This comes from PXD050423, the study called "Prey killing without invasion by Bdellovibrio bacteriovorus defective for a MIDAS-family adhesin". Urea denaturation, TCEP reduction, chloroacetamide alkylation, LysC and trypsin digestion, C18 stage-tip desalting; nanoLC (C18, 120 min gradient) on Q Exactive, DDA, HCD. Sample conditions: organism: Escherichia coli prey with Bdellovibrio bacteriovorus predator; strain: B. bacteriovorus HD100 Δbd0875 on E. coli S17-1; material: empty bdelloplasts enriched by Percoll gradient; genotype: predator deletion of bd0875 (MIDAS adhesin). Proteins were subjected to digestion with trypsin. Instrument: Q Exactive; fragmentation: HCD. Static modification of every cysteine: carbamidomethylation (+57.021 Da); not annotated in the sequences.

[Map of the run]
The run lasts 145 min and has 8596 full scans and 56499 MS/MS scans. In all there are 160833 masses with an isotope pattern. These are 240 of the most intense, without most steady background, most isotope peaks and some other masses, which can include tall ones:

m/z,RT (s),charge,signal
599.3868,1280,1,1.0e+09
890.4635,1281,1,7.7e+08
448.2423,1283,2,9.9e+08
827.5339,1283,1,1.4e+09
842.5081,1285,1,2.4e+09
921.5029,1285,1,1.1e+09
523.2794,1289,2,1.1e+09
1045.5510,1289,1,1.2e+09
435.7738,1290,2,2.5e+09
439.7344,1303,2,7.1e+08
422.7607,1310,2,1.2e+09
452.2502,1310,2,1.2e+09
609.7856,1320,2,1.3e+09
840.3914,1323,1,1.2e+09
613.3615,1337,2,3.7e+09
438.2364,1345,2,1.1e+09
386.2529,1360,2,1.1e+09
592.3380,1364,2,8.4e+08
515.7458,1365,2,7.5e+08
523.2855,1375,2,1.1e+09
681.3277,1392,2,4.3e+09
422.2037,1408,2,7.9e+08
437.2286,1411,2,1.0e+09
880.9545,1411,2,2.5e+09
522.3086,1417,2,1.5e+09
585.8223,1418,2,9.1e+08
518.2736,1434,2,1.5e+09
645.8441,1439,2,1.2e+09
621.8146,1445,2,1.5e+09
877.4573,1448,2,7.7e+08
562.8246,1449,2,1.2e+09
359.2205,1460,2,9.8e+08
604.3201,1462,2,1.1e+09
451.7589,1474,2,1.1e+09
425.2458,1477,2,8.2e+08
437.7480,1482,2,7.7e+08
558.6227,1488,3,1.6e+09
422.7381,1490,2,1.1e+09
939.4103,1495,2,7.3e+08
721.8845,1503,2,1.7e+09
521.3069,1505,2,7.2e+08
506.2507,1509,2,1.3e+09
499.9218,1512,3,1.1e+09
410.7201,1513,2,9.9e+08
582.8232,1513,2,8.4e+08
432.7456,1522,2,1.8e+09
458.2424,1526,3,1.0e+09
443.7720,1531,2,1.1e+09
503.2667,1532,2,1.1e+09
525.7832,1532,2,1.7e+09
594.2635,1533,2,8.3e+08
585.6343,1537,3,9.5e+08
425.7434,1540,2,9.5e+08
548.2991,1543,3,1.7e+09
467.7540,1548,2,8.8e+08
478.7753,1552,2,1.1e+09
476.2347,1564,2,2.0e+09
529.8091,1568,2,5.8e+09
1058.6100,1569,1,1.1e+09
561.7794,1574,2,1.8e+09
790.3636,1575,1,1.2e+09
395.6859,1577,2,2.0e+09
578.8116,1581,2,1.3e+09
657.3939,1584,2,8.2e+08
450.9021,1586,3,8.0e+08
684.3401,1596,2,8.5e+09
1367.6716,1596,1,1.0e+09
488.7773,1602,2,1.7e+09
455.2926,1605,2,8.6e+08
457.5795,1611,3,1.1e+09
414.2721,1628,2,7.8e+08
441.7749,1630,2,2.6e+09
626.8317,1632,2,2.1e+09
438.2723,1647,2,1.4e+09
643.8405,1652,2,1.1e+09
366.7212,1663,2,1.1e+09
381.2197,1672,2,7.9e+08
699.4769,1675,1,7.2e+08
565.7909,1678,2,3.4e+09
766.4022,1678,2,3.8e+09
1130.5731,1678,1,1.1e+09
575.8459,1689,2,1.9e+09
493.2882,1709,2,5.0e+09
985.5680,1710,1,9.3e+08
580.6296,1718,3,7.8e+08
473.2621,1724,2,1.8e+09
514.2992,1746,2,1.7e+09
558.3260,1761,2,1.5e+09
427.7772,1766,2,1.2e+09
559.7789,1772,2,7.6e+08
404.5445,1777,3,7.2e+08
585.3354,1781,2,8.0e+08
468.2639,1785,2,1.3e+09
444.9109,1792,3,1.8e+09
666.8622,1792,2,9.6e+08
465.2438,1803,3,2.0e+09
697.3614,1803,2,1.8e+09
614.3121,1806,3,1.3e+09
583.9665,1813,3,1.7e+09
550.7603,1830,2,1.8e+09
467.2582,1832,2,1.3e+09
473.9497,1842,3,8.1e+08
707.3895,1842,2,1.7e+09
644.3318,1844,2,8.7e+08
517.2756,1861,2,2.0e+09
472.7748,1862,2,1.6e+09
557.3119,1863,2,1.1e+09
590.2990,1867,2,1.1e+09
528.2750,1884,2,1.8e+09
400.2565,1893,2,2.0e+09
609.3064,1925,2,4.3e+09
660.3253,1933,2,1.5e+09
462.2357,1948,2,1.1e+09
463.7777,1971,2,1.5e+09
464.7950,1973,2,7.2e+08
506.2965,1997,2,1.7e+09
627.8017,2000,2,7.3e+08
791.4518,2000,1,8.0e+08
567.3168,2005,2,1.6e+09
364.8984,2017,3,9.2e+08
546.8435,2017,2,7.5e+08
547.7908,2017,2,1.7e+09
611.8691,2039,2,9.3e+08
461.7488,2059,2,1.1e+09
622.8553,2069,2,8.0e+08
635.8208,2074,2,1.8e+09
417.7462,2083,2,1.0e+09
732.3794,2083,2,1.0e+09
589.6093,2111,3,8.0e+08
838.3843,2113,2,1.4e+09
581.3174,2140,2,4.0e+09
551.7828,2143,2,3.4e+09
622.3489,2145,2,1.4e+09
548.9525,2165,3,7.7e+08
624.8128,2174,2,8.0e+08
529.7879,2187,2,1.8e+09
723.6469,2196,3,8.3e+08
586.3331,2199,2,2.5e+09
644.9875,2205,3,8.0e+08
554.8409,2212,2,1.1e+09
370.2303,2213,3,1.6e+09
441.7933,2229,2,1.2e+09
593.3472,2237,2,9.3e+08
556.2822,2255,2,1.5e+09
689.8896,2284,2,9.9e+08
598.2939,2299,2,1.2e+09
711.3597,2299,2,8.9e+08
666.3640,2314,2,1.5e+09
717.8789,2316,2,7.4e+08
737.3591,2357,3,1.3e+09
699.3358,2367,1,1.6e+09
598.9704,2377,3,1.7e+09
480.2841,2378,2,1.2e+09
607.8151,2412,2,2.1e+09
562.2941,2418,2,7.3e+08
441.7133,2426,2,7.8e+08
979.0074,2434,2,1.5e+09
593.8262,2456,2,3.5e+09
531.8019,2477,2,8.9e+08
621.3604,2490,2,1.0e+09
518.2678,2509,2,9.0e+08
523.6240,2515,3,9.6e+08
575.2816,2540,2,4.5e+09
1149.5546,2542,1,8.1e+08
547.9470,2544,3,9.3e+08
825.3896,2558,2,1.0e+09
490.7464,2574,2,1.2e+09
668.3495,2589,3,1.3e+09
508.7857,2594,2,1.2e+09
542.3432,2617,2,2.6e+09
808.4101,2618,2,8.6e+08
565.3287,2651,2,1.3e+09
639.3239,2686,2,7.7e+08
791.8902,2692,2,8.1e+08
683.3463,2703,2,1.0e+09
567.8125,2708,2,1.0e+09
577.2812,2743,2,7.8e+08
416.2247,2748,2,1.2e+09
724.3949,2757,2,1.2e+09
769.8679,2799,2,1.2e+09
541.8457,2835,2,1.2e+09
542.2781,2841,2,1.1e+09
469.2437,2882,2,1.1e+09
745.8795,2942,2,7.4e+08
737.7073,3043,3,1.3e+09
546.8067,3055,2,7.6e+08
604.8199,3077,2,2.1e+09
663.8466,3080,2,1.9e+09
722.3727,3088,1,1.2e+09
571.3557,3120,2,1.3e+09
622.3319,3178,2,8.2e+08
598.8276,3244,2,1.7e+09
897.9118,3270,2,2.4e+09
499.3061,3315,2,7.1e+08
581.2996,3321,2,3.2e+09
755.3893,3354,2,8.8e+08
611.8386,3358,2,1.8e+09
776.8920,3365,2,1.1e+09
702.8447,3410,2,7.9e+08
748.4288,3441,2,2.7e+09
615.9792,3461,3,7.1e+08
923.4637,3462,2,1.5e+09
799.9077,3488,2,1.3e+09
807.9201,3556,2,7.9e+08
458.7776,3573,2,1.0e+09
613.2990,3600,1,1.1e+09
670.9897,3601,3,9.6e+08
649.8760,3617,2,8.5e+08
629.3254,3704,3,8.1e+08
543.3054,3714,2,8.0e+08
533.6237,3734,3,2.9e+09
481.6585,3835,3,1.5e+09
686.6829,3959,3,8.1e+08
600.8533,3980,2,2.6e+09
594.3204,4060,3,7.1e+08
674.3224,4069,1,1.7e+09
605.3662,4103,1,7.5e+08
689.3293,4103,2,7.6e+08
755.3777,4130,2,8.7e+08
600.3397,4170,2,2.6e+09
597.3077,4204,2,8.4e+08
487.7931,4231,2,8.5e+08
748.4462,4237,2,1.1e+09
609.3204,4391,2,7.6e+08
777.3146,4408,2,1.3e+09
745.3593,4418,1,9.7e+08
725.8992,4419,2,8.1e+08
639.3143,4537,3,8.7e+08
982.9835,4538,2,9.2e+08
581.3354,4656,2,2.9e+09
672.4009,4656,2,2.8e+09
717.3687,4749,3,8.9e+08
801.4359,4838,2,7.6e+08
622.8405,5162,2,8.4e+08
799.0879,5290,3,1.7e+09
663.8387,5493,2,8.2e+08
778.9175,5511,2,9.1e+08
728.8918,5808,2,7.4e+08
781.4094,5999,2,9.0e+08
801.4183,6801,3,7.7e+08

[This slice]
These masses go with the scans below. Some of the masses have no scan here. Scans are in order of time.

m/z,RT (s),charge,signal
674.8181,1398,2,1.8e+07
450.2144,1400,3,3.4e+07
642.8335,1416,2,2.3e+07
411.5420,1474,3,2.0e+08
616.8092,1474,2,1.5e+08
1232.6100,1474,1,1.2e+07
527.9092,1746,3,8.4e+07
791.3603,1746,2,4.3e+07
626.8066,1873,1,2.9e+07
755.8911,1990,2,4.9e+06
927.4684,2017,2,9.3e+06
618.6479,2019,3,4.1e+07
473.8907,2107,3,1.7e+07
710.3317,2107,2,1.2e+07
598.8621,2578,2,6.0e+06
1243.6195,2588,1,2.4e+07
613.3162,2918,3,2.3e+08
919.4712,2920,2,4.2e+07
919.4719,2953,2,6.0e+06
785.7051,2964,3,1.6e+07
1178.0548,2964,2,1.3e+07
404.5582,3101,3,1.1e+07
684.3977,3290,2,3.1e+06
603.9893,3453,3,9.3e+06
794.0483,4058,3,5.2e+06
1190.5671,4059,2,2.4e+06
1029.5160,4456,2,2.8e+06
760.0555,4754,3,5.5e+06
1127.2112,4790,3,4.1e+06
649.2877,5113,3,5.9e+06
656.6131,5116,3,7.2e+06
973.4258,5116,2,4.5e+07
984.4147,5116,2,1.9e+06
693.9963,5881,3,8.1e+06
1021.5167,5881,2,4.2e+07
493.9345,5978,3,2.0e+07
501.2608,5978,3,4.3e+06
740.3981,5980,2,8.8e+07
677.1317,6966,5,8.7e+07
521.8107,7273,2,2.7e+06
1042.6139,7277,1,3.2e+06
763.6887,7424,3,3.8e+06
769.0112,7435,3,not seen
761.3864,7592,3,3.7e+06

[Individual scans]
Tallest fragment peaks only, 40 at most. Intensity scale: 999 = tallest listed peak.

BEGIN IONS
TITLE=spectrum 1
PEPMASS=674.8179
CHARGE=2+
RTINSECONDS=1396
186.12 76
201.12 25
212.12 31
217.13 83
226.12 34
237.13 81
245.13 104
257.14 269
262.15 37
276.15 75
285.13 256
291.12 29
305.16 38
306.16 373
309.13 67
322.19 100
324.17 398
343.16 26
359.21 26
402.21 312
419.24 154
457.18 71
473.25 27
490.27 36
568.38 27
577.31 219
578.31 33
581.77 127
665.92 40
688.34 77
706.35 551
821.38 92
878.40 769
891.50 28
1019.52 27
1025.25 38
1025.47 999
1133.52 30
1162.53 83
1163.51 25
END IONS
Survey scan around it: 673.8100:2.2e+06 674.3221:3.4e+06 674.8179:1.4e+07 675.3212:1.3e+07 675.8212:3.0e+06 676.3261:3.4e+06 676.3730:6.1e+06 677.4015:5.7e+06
Proposed peptides:
1) SVHFGDESAPFR (confidence 99%)
Annotation: internal PF-CO (217.13), internal VH (237.13), internal PF (245.13), internal HF-CO (257.14), internal HF (285.13), y2-NH3 (305.16), b3-H2O (306.16), y2 (322.19), b3 (324.17), y3-NH3 (402.21), y3 (419.24), internal HFGD (457.18), y4-NH3 (473.25), y4 (490.27), y5 (577.31), y10^2 (581.77), y6-H2O (688.34), y6 (706.35), y7 (821.38), y8 (878.40), y9 (1025.47), y10 (1162.53)

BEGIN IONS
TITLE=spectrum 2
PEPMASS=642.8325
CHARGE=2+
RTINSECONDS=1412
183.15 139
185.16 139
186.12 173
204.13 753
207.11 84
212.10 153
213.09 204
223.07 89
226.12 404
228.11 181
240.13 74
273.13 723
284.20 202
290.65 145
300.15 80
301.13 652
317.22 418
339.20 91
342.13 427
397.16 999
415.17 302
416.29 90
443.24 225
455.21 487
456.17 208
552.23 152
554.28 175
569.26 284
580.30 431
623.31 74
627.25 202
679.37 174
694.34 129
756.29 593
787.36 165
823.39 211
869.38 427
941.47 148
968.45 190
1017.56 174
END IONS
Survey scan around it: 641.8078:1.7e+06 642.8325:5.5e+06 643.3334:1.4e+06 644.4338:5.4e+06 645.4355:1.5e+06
Proposed peptides:
1) HYNPDELVLGK (confidence 99%)
Annotation: y2-H2O (186.12), y2 (204.13), internal NP (212.10), internal PD (213.09), a2 (273.13), b2 (301.13), y3 (317.22), internal PDE (342.13), b3-H2O (397.16), b3 (415.17), y4 (416.29), internal PDEL (455.21), internal NPDE (456.17), internal PDELV (554.28), b5 (627.25), b6 (756.29), b7 (869.38), b8 (968.45)

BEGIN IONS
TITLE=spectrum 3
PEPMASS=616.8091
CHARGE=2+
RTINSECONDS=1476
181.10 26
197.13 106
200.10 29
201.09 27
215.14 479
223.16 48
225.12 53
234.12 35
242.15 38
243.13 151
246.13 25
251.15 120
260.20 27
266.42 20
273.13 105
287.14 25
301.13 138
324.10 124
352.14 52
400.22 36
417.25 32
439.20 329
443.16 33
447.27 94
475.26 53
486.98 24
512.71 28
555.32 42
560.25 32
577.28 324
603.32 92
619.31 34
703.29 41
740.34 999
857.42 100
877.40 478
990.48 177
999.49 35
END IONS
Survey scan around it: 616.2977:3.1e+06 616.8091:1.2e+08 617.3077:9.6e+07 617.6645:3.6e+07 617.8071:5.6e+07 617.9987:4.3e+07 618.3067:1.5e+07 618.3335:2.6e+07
Proposed peptides:
1) ELLHYCLER (confidence 99%)
Annotation: a2 (215.14), internal LH-CO (223.16), b2-H2O (225.12), b2 (243.13), internal LH (251.15), internal HY-CO (273.13), y2-NH3 (287.14), internal HY (301.13), internal YC (324.10), y3-NH3 (400.22), y6^2 (439.20), b4-H2O (475.26), y4-NH3 (560.25), y4 (577.28), y5 (740.34), y6 (877.40), y7 (990.48)

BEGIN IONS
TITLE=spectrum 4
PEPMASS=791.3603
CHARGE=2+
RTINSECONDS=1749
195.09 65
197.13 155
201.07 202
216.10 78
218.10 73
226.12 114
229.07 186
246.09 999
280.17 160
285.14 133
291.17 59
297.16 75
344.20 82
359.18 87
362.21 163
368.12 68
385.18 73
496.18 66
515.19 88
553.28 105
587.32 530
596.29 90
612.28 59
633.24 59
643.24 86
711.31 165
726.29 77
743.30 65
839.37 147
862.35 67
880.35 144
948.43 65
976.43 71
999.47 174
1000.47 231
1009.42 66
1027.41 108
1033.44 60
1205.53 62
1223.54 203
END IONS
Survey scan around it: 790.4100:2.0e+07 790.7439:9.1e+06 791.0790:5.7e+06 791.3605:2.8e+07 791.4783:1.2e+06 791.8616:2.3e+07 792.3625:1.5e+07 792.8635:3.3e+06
Proposed peptides:
1) MNIPVFHDDQHGTA (confidence 90%)
Annotation: a2 (218.10), b2-NH3 (229.07), b2 (246.09), internal PVF (344.20), b3 (359.18), internal HDD (368.12), y4 (385.18), internal HDDQ (496.18), internal FHDD (515.19), y11^2 (612.28), internal PVFHDD (711.31), y7 (743.30), y8-H2O (862.35), y8 (880.35), y9-H2O (1009.42), y9 (1027.41), y11-H2O (1205.53), y11 (1223.54)

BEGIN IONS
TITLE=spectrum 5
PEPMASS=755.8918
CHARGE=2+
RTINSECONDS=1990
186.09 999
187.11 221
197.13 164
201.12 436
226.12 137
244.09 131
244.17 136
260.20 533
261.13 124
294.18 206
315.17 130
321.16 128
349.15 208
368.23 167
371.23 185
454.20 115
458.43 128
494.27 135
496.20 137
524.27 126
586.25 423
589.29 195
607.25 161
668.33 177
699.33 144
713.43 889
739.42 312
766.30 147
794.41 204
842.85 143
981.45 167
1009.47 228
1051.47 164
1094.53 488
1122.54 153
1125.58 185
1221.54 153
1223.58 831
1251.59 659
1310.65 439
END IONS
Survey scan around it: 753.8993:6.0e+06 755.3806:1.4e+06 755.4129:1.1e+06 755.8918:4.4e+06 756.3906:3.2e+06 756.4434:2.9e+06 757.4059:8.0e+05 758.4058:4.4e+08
Proposed peptides:
1) SINAEVTNSAIELK with a sodium ion in place of a proton (+21.982 Da) (unlocalised) (confidence 40%)
Annotation: b2 (201.12), y2 (260.20), b3 (315.17), y3-H2O (371.23), b11 (1122.54), y10 (1125.58), a12 (1223.58), b12 (1251.59), y12 (1310.65)

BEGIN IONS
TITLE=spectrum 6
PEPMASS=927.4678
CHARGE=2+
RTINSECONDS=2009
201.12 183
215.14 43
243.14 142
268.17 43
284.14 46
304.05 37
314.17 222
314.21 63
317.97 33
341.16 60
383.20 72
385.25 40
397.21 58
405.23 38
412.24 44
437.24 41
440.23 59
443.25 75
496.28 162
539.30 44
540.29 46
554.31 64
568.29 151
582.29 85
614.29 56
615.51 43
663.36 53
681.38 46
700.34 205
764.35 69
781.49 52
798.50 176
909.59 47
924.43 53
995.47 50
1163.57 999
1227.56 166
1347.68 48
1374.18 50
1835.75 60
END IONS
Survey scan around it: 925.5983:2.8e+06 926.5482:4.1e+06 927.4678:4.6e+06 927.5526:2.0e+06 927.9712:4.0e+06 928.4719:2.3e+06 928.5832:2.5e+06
Proposed peptides:
1) TVLEALPAASHPM[Oxidation]DVMR (confidence 70%)
2) TVLEALPAASHPMDVM[Oxidation]R (confidence 20%)
Annotation (first sequence): b2 (201.12), internal LEA (314.17), b3 (314.21), y3 (405.23), b4 (443.25), b5-H2O (496.28), y11^2 (614.29), y6-CH4SO (700.34), y6 (764.35), y9-CH4SO (995.47), y11-CH4SO (1163.57), y11 (1227.56), y13-CH4SO (1347.68)

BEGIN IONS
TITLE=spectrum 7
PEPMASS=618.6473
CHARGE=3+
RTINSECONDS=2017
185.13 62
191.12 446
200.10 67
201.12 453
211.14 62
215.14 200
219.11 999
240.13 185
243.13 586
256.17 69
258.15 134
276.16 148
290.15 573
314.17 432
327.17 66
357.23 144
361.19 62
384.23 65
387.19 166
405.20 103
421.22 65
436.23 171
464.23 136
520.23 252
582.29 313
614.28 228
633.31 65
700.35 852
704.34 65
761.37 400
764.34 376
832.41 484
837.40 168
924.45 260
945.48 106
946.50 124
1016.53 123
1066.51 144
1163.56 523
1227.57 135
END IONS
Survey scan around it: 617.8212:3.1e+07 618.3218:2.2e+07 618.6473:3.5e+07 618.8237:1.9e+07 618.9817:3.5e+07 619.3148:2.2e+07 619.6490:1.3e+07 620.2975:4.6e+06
Proposed peptides:
1) TVLEALPAASHPMDVM[Oxidation]R (confidence 80%)
2) TVLEALPAASHPM[Oxidation]DVMR (confidence 10%)
Annotation (first sequence): b2 (201.12), y3-CH4SO (357.23), y3 (421.22), y11-CH4SO^2 (582.29), y11^2 (614.28), y6-CH4SO (700.35), y6 (764.34), y7-CH4SO (837.40), y10-CH4SO (1066.51), y11-CH4SO (1163.56), y11 (1227.57)
Apparently also in the isolation window: FAALAGAIDEEK, charge 2, m/z 617.82; its peaks: b2 (219.11), y2 (276.16), b3 (290.15), y3 (405.20), y4 (520.23), y5 (633.31), y6 (704.34), y7 (761.37), y8 (832.41), y10 (1016.53)

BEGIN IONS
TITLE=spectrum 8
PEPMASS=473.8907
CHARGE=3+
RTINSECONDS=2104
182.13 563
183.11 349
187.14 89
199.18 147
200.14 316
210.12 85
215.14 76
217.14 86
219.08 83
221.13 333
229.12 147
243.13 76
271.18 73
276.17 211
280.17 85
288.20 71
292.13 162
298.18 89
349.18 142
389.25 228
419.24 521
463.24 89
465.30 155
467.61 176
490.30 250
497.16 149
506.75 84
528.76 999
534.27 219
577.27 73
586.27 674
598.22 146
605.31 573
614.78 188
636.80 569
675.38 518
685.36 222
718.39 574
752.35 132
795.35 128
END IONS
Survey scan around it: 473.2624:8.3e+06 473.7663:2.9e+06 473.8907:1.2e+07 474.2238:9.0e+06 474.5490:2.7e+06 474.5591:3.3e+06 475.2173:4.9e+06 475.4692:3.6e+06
Proposed peptides:
1) FTDMIDGQTITR plus a sodium ion in place of a proton (+21.982 Da), site not determined (confidence 90%)
Annotation: internal TI-CO (187.14), internal TI (215.14), a2 (221.13), y2 (276.17), y3 (389.25), y8^2 (463.24), y4 (490.30), y9^2 (528.76), y10-H2O^2 (577.27), y10^2 (586.27), y11^2 (636.80), y6 (675.38)

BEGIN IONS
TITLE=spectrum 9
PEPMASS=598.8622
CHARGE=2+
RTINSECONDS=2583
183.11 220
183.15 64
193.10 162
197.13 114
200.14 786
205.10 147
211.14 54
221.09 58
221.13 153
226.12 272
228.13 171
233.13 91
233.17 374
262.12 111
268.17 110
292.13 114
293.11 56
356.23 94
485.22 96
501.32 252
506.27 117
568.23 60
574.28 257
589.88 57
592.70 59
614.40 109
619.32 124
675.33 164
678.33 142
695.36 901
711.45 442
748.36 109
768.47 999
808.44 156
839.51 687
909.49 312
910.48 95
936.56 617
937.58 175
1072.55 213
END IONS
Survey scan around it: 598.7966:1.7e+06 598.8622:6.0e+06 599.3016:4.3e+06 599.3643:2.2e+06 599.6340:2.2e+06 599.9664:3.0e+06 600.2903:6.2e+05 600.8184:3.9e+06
Proposed peptides:
1) FIPAGPIVQVR (confidence 99%)
Annotation: internal PAG (226.12), a2 (233.17), internal GPI (268.17), y6^2 (356.23), y4 (501.32), y5 (614.40), y6 (711.45), y7 (768.47), y8 (839.51), y9 (936.56)

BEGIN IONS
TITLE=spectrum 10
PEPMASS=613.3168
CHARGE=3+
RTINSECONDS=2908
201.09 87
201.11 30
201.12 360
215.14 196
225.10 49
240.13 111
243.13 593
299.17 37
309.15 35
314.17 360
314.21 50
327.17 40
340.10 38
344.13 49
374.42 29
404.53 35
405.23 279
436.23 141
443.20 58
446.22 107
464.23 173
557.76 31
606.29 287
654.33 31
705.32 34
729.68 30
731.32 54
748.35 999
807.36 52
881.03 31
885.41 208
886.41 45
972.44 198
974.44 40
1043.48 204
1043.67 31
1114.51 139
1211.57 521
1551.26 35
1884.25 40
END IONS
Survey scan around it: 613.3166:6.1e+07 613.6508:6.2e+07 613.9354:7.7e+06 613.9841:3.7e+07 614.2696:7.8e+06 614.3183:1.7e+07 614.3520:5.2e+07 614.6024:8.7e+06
Proposed peptides:
1) TVLEALPAASHPMDVMR (confidence 99%)
Annotation: internal EA (201.09), b2 (201.12), internal LE-CO (215.14), internal SH (225.10), internal PAA (240.13), internal LE (243.13), internal LEA (314.17), b3 (314.21), internal PAAS (327.17), internal PMD (344.13), y3 (405.23), internal PMDV (443.20), internal PAASH (464.23), y10^2 (557.76), y11^2 (606.29), y12-NH3^2 (654.33), y6-NH3 (731.32), y6 (748.35), y7 (885.41), y8 (972.44), y9 (1043.48), y10 (1114.51), y11 (1211.57)

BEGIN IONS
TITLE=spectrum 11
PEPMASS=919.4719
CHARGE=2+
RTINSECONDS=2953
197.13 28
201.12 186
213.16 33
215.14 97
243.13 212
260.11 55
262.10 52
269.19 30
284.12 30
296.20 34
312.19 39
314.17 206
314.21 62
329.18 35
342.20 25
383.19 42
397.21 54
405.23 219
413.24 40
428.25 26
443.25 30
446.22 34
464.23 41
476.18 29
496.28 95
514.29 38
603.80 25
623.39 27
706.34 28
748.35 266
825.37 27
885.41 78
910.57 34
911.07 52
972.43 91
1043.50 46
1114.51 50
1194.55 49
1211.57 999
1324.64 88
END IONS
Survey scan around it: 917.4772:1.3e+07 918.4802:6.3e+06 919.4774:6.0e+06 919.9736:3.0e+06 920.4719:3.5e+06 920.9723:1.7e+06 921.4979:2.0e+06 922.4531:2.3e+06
The same neutral mass as scan 10, in a different charge state. Shared peaks include scan 10's b3, y3, y6, y7, y8, y9, y10 and y11.
Proposed peptides:
1) TVLEALPAASHPMDVMR (confidence 99%)
Annotation: b2 (201.12), internal VL (213.16), internal LE-CO (215.14), internal LE (243.13), b3-H2O (296.20), internal LEA (314.17), b3 (314.21), y3 (405.23), internal VLEA (413.24), b4 (443.25), internal PAASH (464.23), b5-H2O (496.28), b5 (514.29), y6 (748.35), y7 (885.41), y8 (972.43), y9 (1043.50), y10 (1114.51), y11-NH3 (1194.55), y11 (1211.57), y12 (1324.64)

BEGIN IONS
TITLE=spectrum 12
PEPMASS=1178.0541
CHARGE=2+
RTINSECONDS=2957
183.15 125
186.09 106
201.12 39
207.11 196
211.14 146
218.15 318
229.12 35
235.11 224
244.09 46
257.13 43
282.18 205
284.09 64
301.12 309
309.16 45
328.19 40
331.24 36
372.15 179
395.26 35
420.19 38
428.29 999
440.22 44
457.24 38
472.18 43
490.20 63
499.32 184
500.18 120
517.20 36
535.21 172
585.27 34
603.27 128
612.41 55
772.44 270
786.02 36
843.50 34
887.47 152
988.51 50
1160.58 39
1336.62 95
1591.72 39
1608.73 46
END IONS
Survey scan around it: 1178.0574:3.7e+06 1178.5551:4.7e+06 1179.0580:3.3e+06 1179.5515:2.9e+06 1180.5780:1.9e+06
Proposed peptides:
1) YAGQDIVSNASCTTN[Deamidated]CLAPLAK (confidence 99%)
Annotation: internal PL-CO (183.15), internal GQ (186.09), y2-NH3 (201.12), a2 (207.11), internal PL (211.14), y2 (218.15), internal DI (229.12), b2 (235.11), internal QD (244.09), internal AGQ (257.13), internal LAP (282.18), internal GQD (301.12), internal DIV (328.19), y3 (331.24), internal AGQD (372.15), internal LAPL (395.26), b4 (420.19), y4 (428.29), internal TN[Deamidated]CL (490.20), y5 (499.32), b5-H2O (517.20), b5 (535.21), y6 (612.41), y7 (772.44), y8 (887.47), y9 (988.51), y12 (1336.62), y15-NH3 (1591.72), y15 (1608.73)

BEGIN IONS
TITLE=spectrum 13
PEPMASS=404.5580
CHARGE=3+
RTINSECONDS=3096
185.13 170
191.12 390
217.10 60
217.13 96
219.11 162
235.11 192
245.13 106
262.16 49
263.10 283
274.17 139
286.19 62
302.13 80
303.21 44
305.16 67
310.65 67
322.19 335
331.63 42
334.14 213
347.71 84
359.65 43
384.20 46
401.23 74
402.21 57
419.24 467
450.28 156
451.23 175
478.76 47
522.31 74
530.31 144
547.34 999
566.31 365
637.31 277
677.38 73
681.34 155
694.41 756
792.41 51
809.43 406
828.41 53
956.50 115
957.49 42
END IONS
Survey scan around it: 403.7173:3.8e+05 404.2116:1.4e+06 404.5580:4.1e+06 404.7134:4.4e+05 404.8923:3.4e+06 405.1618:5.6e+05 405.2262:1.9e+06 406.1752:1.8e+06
Proposed peptides:
1) LAAFDFPFRK (confidence 99%)
Annotation: b2 (185.13), internal AF-CO (191.12), y3-NH3^2 (217.13), internal AF (219.11), internal FD-CO (235.11), internal FP (245.13), internal FD (263.10), y4^2 (274.17), y2-NH3 (286.19), y2 (303.21), internal AFD (334.14), y5^2 (347.71), internal PFR (401.23), y3 (450.28), y7^2 (478.76), y4-NH3 (530.31), y4 (547.34), y5-NH3 (677.38), y5 (694.41), y6-NH3 (792.41), y6 (809.43), y7 (956.50)

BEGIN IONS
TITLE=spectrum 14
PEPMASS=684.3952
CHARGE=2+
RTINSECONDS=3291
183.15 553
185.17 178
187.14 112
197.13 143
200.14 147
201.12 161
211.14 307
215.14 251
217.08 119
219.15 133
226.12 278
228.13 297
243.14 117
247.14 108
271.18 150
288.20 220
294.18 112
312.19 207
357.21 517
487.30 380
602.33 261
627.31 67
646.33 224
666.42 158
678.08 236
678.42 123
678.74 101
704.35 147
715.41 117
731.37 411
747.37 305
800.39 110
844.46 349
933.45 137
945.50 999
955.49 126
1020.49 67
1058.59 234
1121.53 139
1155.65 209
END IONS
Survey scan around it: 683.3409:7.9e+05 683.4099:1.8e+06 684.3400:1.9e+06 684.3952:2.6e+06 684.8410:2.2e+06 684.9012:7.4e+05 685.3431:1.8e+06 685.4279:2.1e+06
Proposed peptides:
1) LVPLTIEDAQIR (confidence 90%)
Annotation: a2 (185.17), y2-NH3 (271.18), y2 (288.20), internal PLT-H2O (294.18), internal PLT (312.19), y4 (487.30), y5 (602.33), y6 (731.37), y7 (844.46), y8 (945.50), y9 (1058.59), y10 (1155.65)

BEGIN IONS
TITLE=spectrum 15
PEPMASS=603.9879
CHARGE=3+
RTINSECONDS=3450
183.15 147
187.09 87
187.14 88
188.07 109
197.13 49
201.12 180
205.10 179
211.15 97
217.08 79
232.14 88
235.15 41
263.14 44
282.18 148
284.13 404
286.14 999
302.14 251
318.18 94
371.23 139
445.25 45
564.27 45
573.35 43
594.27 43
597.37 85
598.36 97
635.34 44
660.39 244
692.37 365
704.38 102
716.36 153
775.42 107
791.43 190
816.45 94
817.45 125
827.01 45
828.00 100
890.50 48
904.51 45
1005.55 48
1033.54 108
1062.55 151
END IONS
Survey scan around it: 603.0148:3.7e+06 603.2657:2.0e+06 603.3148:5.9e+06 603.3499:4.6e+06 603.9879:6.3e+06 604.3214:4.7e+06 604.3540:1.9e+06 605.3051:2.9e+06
Proposed peptides:
1) GFPLAYVGDVVGTGSSRK (confidence 90%)
Annotation: b2-H2O (187.09), b2 (205.10), internal PLA (282.18), y6^2 (318.18), internal PLAY (445.25), y6 (635.34), y7 (692.37), y8 (791.43), y9 (890.50), y10 (1005.55), y11 (1062.55)

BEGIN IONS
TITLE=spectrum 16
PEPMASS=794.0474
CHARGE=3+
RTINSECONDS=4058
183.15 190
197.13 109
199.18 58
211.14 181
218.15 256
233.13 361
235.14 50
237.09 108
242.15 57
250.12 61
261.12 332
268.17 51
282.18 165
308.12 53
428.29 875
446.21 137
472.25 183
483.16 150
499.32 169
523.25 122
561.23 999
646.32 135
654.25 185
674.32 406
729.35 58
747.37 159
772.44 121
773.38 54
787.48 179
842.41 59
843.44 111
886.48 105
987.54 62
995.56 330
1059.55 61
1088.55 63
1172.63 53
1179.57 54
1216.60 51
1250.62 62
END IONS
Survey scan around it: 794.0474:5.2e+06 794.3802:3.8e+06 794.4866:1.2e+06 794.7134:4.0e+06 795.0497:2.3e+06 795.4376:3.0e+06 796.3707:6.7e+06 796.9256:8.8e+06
Against scan 12, the neutral mass is about 25.03 Da heavier. The peaks in common include scan 12's y2, y4, y5 and y7.
Proposed peptides:
1) [Delta:H(2)C(2)]-YAGQDIVSNASCTTNCLAPLAK (confidence 90%)
Annotation: internal PL-CO (183.15), internal PL (211.14), y2 (218.15), a2 (233.13), b2 (261.12), internal LAP (282.18), y4 (428.29), b4 (446.21), y5 (499.32), b5 (561.23), a6 (646.32), b6 (674.32), y7 (772.44), b7 (773.38), b8-H2O (842.41), y8 (886.48), y9 (987.54)

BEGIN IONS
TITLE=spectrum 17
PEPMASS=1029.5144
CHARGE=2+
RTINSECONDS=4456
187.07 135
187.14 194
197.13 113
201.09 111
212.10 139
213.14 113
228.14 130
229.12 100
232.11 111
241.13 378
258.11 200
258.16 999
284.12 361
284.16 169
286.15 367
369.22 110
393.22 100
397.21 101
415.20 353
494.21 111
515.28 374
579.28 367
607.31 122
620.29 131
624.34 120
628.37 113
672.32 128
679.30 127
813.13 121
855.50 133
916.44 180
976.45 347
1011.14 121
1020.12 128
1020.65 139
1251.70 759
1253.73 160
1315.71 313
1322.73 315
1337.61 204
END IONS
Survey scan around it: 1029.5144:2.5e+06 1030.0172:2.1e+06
Proposed peptides:
1) WVEAGEAPADINLLGEM[Oxidation]VK (confidence 90%)
Annotation: internal EAG (258.11), a2 (258.16), internal PAD (284.12), b2 (286.15), y3 (393.22), internal PADI (397.21), b3 (415.20), y5 (579.28), internal PADINL (624.34), y6-CH4SO (628.37), y8-CH4SO (855.50), y12-CH4SO (1251.70), y12 (1315.71), y13-CH4SO (1322.73)

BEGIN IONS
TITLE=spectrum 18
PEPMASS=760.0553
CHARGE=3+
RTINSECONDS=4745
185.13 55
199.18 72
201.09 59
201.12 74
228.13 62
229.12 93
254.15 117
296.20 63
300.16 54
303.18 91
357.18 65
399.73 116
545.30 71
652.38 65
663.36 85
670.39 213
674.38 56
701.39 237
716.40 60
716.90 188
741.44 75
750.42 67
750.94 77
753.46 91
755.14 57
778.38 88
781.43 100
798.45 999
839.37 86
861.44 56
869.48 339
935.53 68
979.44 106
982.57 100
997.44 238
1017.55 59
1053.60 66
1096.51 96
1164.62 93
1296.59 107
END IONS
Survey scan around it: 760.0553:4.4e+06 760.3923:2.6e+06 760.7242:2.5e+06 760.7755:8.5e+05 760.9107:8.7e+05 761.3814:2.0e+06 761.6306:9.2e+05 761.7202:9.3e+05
Proposed peptides:
1) GPLDHDGFSAVEAIAPGVIERQ (confidence 90%)
Annotation: internal AI (185.13), internal EA (201.09), internal LD-CO (201.12), internal LD (229.12), internal PGV (254.15), internal AVE (300.16), y2 (303.18), y7^2 (399.73), y4 (545.30), internal PGVIER (652.38), y6 (701.39), y7-NH3 (781.43), y7 (798.45), b8 (839.37), y8 (869.48), b10-H2O (979.44), y9 (982.57), b10 (997.44), y10 (1053.60), b11 (1096.51), b13 (1296.59)

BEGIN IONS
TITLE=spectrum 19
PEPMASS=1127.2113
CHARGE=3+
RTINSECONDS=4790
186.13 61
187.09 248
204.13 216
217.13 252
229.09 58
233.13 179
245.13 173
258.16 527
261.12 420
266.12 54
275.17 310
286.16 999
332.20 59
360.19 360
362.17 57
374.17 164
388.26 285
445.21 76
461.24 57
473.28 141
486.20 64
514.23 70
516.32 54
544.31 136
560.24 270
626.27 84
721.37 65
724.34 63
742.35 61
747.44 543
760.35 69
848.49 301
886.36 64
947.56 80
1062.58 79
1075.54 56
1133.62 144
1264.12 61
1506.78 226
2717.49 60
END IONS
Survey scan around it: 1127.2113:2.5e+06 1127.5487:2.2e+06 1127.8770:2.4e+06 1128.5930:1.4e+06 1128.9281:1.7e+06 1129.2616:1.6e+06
Proposed peptides:
1) VWVNNQEVMEHQGGYTPFEADVTPYVIAGK at M+1 (confidence 80%)
Annotation: y2-H2O (186.13), y2 (204.13), internal PF-CO (217.13), internal NN (229.09), internal PY-CO (233.13), internal PF (245.13), a2 (258.16), internal PY (261.12), internal HQ (266.12), y3 (275.17), b2 (286.16), internal PYV (360.19), internal YTP (362.17), internal PFE (374.17), y4 (388.26), internal PFEA (445.21), internal VTPY (461.24), internal PYVI (473.28), internal NNQE (486.20), internal PYVIA (544.31), internal PFEAD (560.24), b6-NH3 (724.34), y7 (747.44), y8 (848.49), y9 (947.56), y10 (1062.58), y20^2 (1075.54), y11 (1133.62), y14 (1506.78)

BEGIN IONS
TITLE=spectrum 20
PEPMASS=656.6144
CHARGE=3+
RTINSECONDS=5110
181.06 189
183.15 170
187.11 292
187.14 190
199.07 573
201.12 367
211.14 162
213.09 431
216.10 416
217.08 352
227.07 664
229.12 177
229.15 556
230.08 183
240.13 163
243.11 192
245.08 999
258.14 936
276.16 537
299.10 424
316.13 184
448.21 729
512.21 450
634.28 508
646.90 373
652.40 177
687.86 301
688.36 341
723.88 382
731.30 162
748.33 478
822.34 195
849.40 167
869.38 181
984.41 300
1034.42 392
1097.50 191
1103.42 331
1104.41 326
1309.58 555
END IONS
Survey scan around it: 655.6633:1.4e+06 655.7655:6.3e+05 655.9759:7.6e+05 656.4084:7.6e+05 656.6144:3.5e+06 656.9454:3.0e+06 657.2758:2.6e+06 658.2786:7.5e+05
Proposed peptides:
1) EDVWEPDLDVNWGDEK and a sodium ion in place of a proton (+21.982 Da), position not fixed by the fragments (confidence 90%)
Annotation: internal DL-CO (201.12), internal PD (213.09), a2 (217.08), b2-H2O (227.07), internal DL (229.12), b2 (245.08), y2-H2O (258.14), y2 (276.16), internal WE (316.13), y4 (448.21), b4-H2O (512.21), y5 (634.28), y6-NH3 (731.30), y6 (748.33), y8 (984.41), y9 (1097.50), b9-H2O (1103.42), y11 (1309.58)

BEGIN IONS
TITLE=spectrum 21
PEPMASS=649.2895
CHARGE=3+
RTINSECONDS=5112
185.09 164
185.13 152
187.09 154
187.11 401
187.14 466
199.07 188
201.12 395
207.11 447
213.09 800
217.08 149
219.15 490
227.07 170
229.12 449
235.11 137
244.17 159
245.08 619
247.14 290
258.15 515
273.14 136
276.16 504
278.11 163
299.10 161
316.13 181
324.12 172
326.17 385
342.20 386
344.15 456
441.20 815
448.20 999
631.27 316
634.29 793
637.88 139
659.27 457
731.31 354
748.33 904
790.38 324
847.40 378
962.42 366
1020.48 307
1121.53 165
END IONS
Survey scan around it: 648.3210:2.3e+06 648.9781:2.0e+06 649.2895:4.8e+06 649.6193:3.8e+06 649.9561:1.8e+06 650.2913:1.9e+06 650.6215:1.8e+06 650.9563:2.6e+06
Compared with scan 20, the neutral mass is about 21.97 Da lighter. The peaks in common include scan 20's b2, y2, y4, y5 and y6. Moved by the same mass: scan 20's y8 to 962.42.
Proposed peptides:
1) EDVWEPDLDVNWGDEK (confidence 99%)
Annotation: internal PD-CO (185.09), y3-H2O^2 (187.09), internal DL-CO (201.12), internal PD (213.09), a2 (217.08), b2-H2O (227.07), internal DL (229.12), b2 (245.08), y2-H2O (258.15), y2 (276.16), internal WE (316.13), internal PDL (326.17), b3 (344.15), internal PDLD (441.20), y4 (448.20), a5 (631.27), y5 (634.29), b5 (659.27), y6 (748.33), y7 (847.40), y8 (962.42)

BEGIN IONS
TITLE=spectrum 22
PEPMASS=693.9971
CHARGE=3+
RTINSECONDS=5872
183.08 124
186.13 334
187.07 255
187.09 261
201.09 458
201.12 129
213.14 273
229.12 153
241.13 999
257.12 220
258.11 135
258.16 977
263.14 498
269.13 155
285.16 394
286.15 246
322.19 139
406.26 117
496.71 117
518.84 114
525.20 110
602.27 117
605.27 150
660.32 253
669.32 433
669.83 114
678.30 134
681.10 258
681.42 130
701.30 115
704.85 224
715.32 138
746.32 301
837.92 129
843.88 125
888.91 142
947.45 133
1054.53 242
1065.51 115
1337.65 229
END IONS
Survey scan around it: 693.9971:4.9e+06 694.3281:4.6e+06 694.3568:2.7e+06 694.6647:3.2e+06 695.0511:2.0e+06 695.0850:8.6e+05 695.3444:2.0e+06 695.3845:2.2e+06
Proposed peptides:
1) WVEAGEAPADINLLGEMVK and a calcium ion in place of two protons (+37.947 Da), position not fixed by the fragments (confidence 40%)
Annotation: internal EAG (258.11), a2 (258.16), b2 (286.15), y12-H2O^2 (660.32), y12^2 (669.32), y13^2 (704.85), y17-H2O^2 (888.91), y18^2 (947.45), y12 (1337.65)

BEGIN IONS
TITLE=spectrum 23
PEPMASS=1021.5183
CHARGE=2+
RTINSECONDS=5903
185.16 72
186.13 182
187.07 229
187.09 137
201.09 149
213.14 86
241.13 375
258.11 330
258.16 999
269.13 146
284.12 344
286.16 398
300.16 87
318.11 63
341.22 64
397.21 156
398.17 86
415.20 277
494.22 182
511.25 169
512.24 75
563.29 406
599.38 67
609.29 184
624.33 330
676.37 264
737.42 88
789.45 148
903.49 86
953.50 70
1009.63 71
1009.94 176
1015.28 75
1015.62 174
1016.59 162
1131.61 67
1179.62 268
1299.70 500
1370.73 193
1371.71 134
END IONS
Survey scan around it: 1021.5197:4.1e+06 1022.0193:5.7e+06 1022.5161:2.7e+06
Compared with scan 17, this peptide measures about 15.99 Da lighter. Recurring here: scan 17's b2 and b3. Shifted by that mass: that scan's y5 to 563.29, y12 to 1299.70.
Proposed peptides:
1) WVEAGEAPADINLLGEMVK (confidence 99%)
Annotation: internal GE (187.07), internal EA (201.09), internal EAG (258.11), a2 (258.16), internal PAD (284.12), b2 (286.16), internal VEA (300.16), internal GEM (318.11), internal INL (341.22), internal PADI (397.21), b3 (415.20), internal PADIN (511.25), y5 (563.29), internal PADINL (624.33), y6 (676.37), y7 (789.45), y8 (903.49), y9 (1016.59), y10 (1131.61), y12 (1299.70), y13 (1370.73)

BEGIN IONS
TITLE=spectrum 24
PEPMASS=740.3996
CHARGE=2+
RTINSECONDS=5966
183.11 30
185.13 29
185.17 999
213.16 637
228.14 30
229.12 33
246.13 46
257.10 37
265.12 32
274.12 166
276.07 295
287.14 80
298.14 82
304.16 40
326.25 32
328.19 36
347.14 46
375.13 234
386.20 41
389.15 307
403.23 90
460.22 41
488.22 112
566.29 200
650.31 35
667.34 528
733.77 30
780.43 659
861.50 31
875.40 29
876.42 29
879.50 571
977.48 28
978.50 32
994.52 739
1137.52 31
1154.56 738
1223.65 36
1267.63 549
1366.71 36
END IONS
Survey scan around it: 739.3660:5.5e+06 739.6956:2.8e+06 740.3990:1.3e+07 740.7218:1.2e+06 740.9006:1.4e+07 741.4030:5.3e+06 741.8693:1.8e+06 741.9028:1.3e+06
Proposed peptides:
1) LVLCDVLTYVER (confidence 99%)
Annotation: a2 (185.17), b2 (213.16), internal VE (229.12), internal LC-CO (246.13), internal TY (265.12), internal LC (274.12), internal CD (276.07), y2-NH3 (287.14), y2 (304.16), b3 (326.25), internal DVL (328.19), internal CDV (375.13), y3-NH3 (386.20), internal LCD (389.15), y3 (403.23), internal VLCD (488.22), y4 (566.29), y5-NH3 (650.31), y5 (667.34), y6 (780.43), y7 (879.50), y8 (994.52), y9-NH3 (1137.52), y9 (1154.56), y10 (1267.63), y11 (1366.71)

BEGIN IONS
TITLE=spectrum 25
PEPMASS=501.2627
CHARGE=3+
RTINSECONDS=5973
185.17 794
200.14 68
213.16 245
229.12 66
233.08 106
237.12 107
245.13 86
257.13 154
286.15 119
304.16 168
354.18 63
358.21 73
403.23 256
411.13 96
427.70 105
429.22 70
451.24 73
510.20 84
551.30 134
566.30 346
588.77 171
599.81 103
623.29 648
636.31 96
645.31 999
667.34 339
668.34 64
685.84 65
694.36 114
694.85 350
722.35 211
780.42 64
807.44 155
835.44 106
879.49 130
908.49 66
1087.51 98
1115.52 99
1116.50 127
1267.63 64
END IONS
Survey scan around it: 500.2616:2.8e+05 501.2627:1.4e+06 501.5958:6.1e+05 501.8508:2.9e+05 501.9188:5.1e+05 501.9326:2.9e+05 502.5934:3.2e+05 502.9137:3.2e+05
Against scan 24, the neutral mass is about 21.98 Da heavier. Recurring here: scan 24's b2, y2, y3, y4, y5, y6 and y7.
Proposed peptides:
1) LVLCDVLTYVER, carrying a sodium ion in place of a proton (+21.982 Da) at an undetermined site (confidence 90%)
Annotation: a2 (185.17), b2 (213.16), internal VE (229.12), y2-H2O (286.15), y2 (304.16), y3 (403.23), internal LCD[Cation:Na] (411.13), internal VLCD[Cation:Na] (510.20), y4 (566.30), y9^2 (588.77), b5 (623.29), y10-H2O^2 (636.31), y10^2 (645.31), y5 (667.34), y11-H2O^2 (685.84), a6 (694.36), y11^2 (694.85), b6 (722.35), y6 (780.42), a7 (807.44), b7 (835.44), y7 (879.49)

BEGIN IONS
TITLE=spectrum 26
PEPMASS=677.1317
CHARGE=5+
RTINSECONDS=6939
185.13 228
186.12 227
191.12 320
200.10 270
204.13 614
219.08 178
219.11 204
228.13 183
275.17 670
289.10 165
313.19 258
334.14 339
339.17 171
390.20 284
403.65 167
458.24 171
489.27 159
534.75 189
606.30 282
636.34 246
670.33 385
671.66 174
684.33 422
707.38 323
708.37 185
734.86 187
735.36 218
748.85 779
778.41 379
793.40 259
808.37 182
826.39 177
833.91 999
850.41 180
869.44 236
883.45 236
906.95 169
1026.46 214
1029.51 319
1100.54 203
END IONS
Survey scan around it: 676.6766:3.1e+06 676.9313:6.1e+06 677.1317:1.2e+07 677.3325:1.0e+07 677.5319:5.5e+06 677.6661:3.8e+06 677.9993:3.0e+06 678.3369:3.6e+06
Proposed peptides: no reliable match

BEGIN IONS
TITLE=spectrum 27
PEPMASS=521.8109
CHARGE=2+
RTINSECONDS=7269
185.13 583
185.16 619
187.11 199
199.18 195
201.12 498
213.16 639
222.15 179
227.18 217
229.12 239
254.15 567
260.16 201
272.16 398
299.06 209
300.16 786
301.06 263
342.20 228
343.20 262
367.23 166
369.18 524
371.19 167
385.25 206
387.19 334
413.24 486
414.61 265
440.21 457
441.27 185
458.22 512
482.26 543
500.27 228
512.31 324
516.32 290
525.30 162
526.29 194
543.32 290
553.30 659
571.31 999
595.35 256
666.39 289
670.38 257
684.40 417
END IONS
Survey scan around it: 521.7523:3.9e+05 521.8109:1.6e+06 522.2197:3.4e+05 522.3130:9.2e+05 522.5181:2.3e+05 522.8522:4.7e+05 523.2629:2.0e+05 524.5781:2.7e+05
Proposed peptides:
1) ASLADIIVLAG (confidence 99%)
Annotation: b3-H2O (254.15), y3 (260.16), b3 (272.16), internal LAD (300.16), internal DII (342.20), b4 (343.20), internal SLAD (387.19), internal LADI (413.24), b5-H2O (440.21), internal DIIV (441.27), b5 (458.22), a6 (543.32), b6-H2O (553.30), b6 (571.31), b7-H2O (666.39), b7 (684.40)

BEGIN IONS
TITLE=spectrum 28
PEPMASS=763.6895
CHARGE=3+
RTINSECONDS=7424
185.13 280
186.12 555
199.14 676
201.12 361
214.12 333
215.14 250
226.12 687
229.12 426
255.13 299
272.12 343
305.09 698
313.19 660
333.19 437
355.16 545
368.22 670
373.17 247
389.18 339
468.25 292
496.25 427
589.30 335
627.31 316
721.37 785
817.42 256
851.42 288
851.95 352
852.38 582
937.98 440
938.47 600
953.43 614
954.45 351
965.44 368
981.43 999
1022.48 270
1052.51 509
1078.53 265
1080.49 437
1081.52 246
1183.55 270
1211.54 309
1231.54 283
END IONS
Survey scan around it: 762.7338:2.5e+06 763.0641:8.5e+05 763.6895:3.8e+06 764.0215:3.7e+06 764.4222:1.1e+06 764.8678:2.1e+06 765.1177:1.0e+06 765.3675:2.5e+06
Proposed peptides:
1) SGCLAVIEEVMLDEPQYWK and a sodium ion in place of a proton (+21.982 Da), position not fixed by the fragments (confidence 90%)
Annotation: b3 (305.09), y2 (333.19), internal EPQ (355.16), internal PQY (389.18), y3 (496.25), y5 (721.37), b8 (852.38), a9 (953.43), y7 (965.44), b9 (981.43), a10 (1052.51), y8 (1078.53), b10 (1080.49), a11 (1183.55), b11 (1211.54)

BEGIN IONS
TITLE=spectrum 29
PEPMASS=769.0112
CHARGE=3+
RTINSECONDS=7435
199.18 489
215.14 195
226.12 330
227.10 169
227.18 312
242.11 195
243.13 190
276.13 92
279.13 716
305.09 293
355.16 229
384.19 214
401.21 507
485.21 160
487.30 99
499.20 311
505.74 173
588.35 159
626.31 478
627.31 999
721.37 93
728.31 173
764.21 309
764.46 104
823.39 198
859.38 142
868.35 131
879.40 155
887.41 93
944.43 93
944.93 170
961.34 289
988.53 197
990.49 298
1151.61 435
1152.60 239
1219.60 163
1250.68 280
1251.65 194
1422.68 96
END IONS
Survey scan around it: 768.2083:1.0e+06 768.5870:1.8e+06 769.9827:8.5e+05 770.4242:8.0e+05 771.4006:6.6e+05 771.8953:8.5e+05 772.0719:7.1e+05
Proposed peptides:
1) SGCLAVIEEVMLDEPQYWK with a calcium ion in place of two protons (+37.947 Da); the site is not settled (confidence 40%)
Annotation: b3 (305.09), y5 (721.37), y13^2 (859.38), b8 (868.35), y15^2 (944.43), y15^2+i (944.93)

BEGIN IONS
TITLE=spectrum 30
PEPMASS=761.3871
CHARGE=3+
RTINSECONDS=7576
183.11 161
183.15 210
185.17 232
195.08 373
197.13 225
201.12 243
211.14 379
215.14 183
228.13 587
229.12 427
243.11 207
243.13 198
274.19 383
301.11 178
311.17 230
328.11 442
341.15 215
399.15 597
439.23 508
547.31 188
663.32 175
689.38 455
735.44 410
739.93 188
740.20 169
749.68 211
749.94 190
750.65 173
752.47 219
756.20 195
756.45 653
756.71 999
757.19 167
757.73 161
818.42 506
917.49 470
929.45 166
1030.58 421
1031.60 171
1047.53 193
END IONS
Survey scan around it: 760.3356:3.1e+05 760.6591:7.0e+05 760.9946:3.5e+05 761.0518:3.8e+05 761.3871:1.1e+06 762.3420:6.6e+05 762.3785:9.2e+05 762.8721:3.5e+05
Proposed peptides: unknown

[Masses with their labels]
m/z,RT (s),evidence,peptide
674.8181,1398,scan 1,SVHFGDESAPFR
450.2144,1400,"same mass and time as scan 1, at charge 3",SVHFGDESAPFR
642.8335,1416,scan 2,HYNPDELVLGK
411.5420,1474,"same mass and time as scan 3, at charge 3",ELLHYCLER
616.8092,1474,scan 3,ELLHYCLER
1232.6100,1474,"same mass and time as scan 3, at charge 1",ELLHYCLER
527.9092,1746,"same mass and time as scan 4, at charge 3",MNIPVFHDDQHGTA
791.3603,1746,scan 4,MNIPVFHDDQHGTA
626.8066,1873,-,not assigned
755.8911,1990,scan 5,SINAEVTNSAIELK with a sodium ion in place of a proton (+21.982 Da) (unlocalised) (only a guess)
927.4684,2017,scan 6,TVLEALPAASHPM[Oxidation]DVMR (site uncertain)
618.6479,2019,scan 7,TVLEALPAASHPMDVM[Oxidation]R (site uncertain)
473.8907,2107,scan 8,"FTDMIDGQTITR plus a sodium ion in place of a proton (+21.982 Da), site not determined"
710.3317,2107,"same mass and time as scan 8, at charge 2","FTDMIDGQTITR and a sodium ion in place of a proton (+21.982 Da), position not fixed by the fragments"
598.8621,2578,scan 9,FIPAGPIVQVR
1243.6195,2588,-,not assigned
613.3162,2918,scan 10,TVLEALPAASHPMDVMR
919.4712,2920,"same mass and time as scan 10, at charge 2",TVLEALPAASHPMDVMR
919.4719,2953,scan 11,TVLEALPAASHPMDVMR
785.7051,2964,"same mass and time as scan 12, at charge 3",YAGQDIVSNASCTTN[Deamidated]CLAPLAK
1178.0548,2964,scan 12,YAGQDIVSNASCTTN[Deamidated]CLAPLAK
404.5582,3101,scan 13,LAAFDFPFRK
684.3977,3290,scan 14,LVPLTIEDAQIR
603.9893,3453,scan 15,GFPLAYVGDVVGTGSSRK
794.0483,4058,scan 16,[Delta:H(2)C(2)]-YAGQDIVSNASCTTNCLAPLAK
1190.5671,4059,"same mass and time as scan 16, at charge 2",[Delta:H(2)C(2)]-YAGQDIVSNASCTTNCLAPLAK
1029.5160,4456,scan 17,WVEAGEAPADINLLGEM[Oxidation]VK
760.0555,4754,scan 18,GPLDHDGFSAVEAIAPGVIERQ
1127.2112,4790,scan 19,VWVNNQEVMEHQGGYTPFEADVTPYVIAGK at M+1 (uncertain)
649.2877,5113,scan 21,EDVWEPDLDVNWGDEK
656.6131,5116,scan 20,EDVWEPDLDVNWGDEK with a sodium ion in place of a proton (+21.982 Da); the site is not settled
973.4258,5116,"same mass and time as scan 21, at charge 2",EDVWEPDLDVNWGDEK
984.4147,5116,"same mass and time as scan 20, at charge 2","EDVWEPDLDVNWGDEK and a sodium ion in place of a proton (+21.982 Da), position not fixed by the fragments"
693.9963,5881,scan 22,WVEAGEAPADINLLGEMVK with a calcium ion in place of two protons (+37.947 Da) (unlocalised) (only a guess)
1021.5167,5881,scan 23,WVEAGEAPADINLLGEMVK
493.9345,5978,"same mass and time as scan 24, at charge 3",LVLCDVLTYVER
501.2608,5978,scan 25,LVLCDVLTYVER with a sodium ion in place of a proton (+21.982 Da); the site is not settled
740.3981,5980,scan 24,LVLCDVLTYVER
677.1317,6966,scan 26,not assigned
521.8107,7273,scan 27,ASLADIIVLAG
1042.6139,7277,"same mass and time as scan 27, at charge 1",ASLADIIVLAG
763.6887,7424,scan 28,"SGCLAVIEEVMLDEPQYWK plus a sodium ion in place of a proton (+21.982 Da), site not determined"
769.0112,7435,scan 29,SGCLAVIEEVMLDEPQYWK with a calcium ion in place of two protons (+37.947 Da); the site is not settled (only a guess)
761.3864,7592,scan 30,not assigned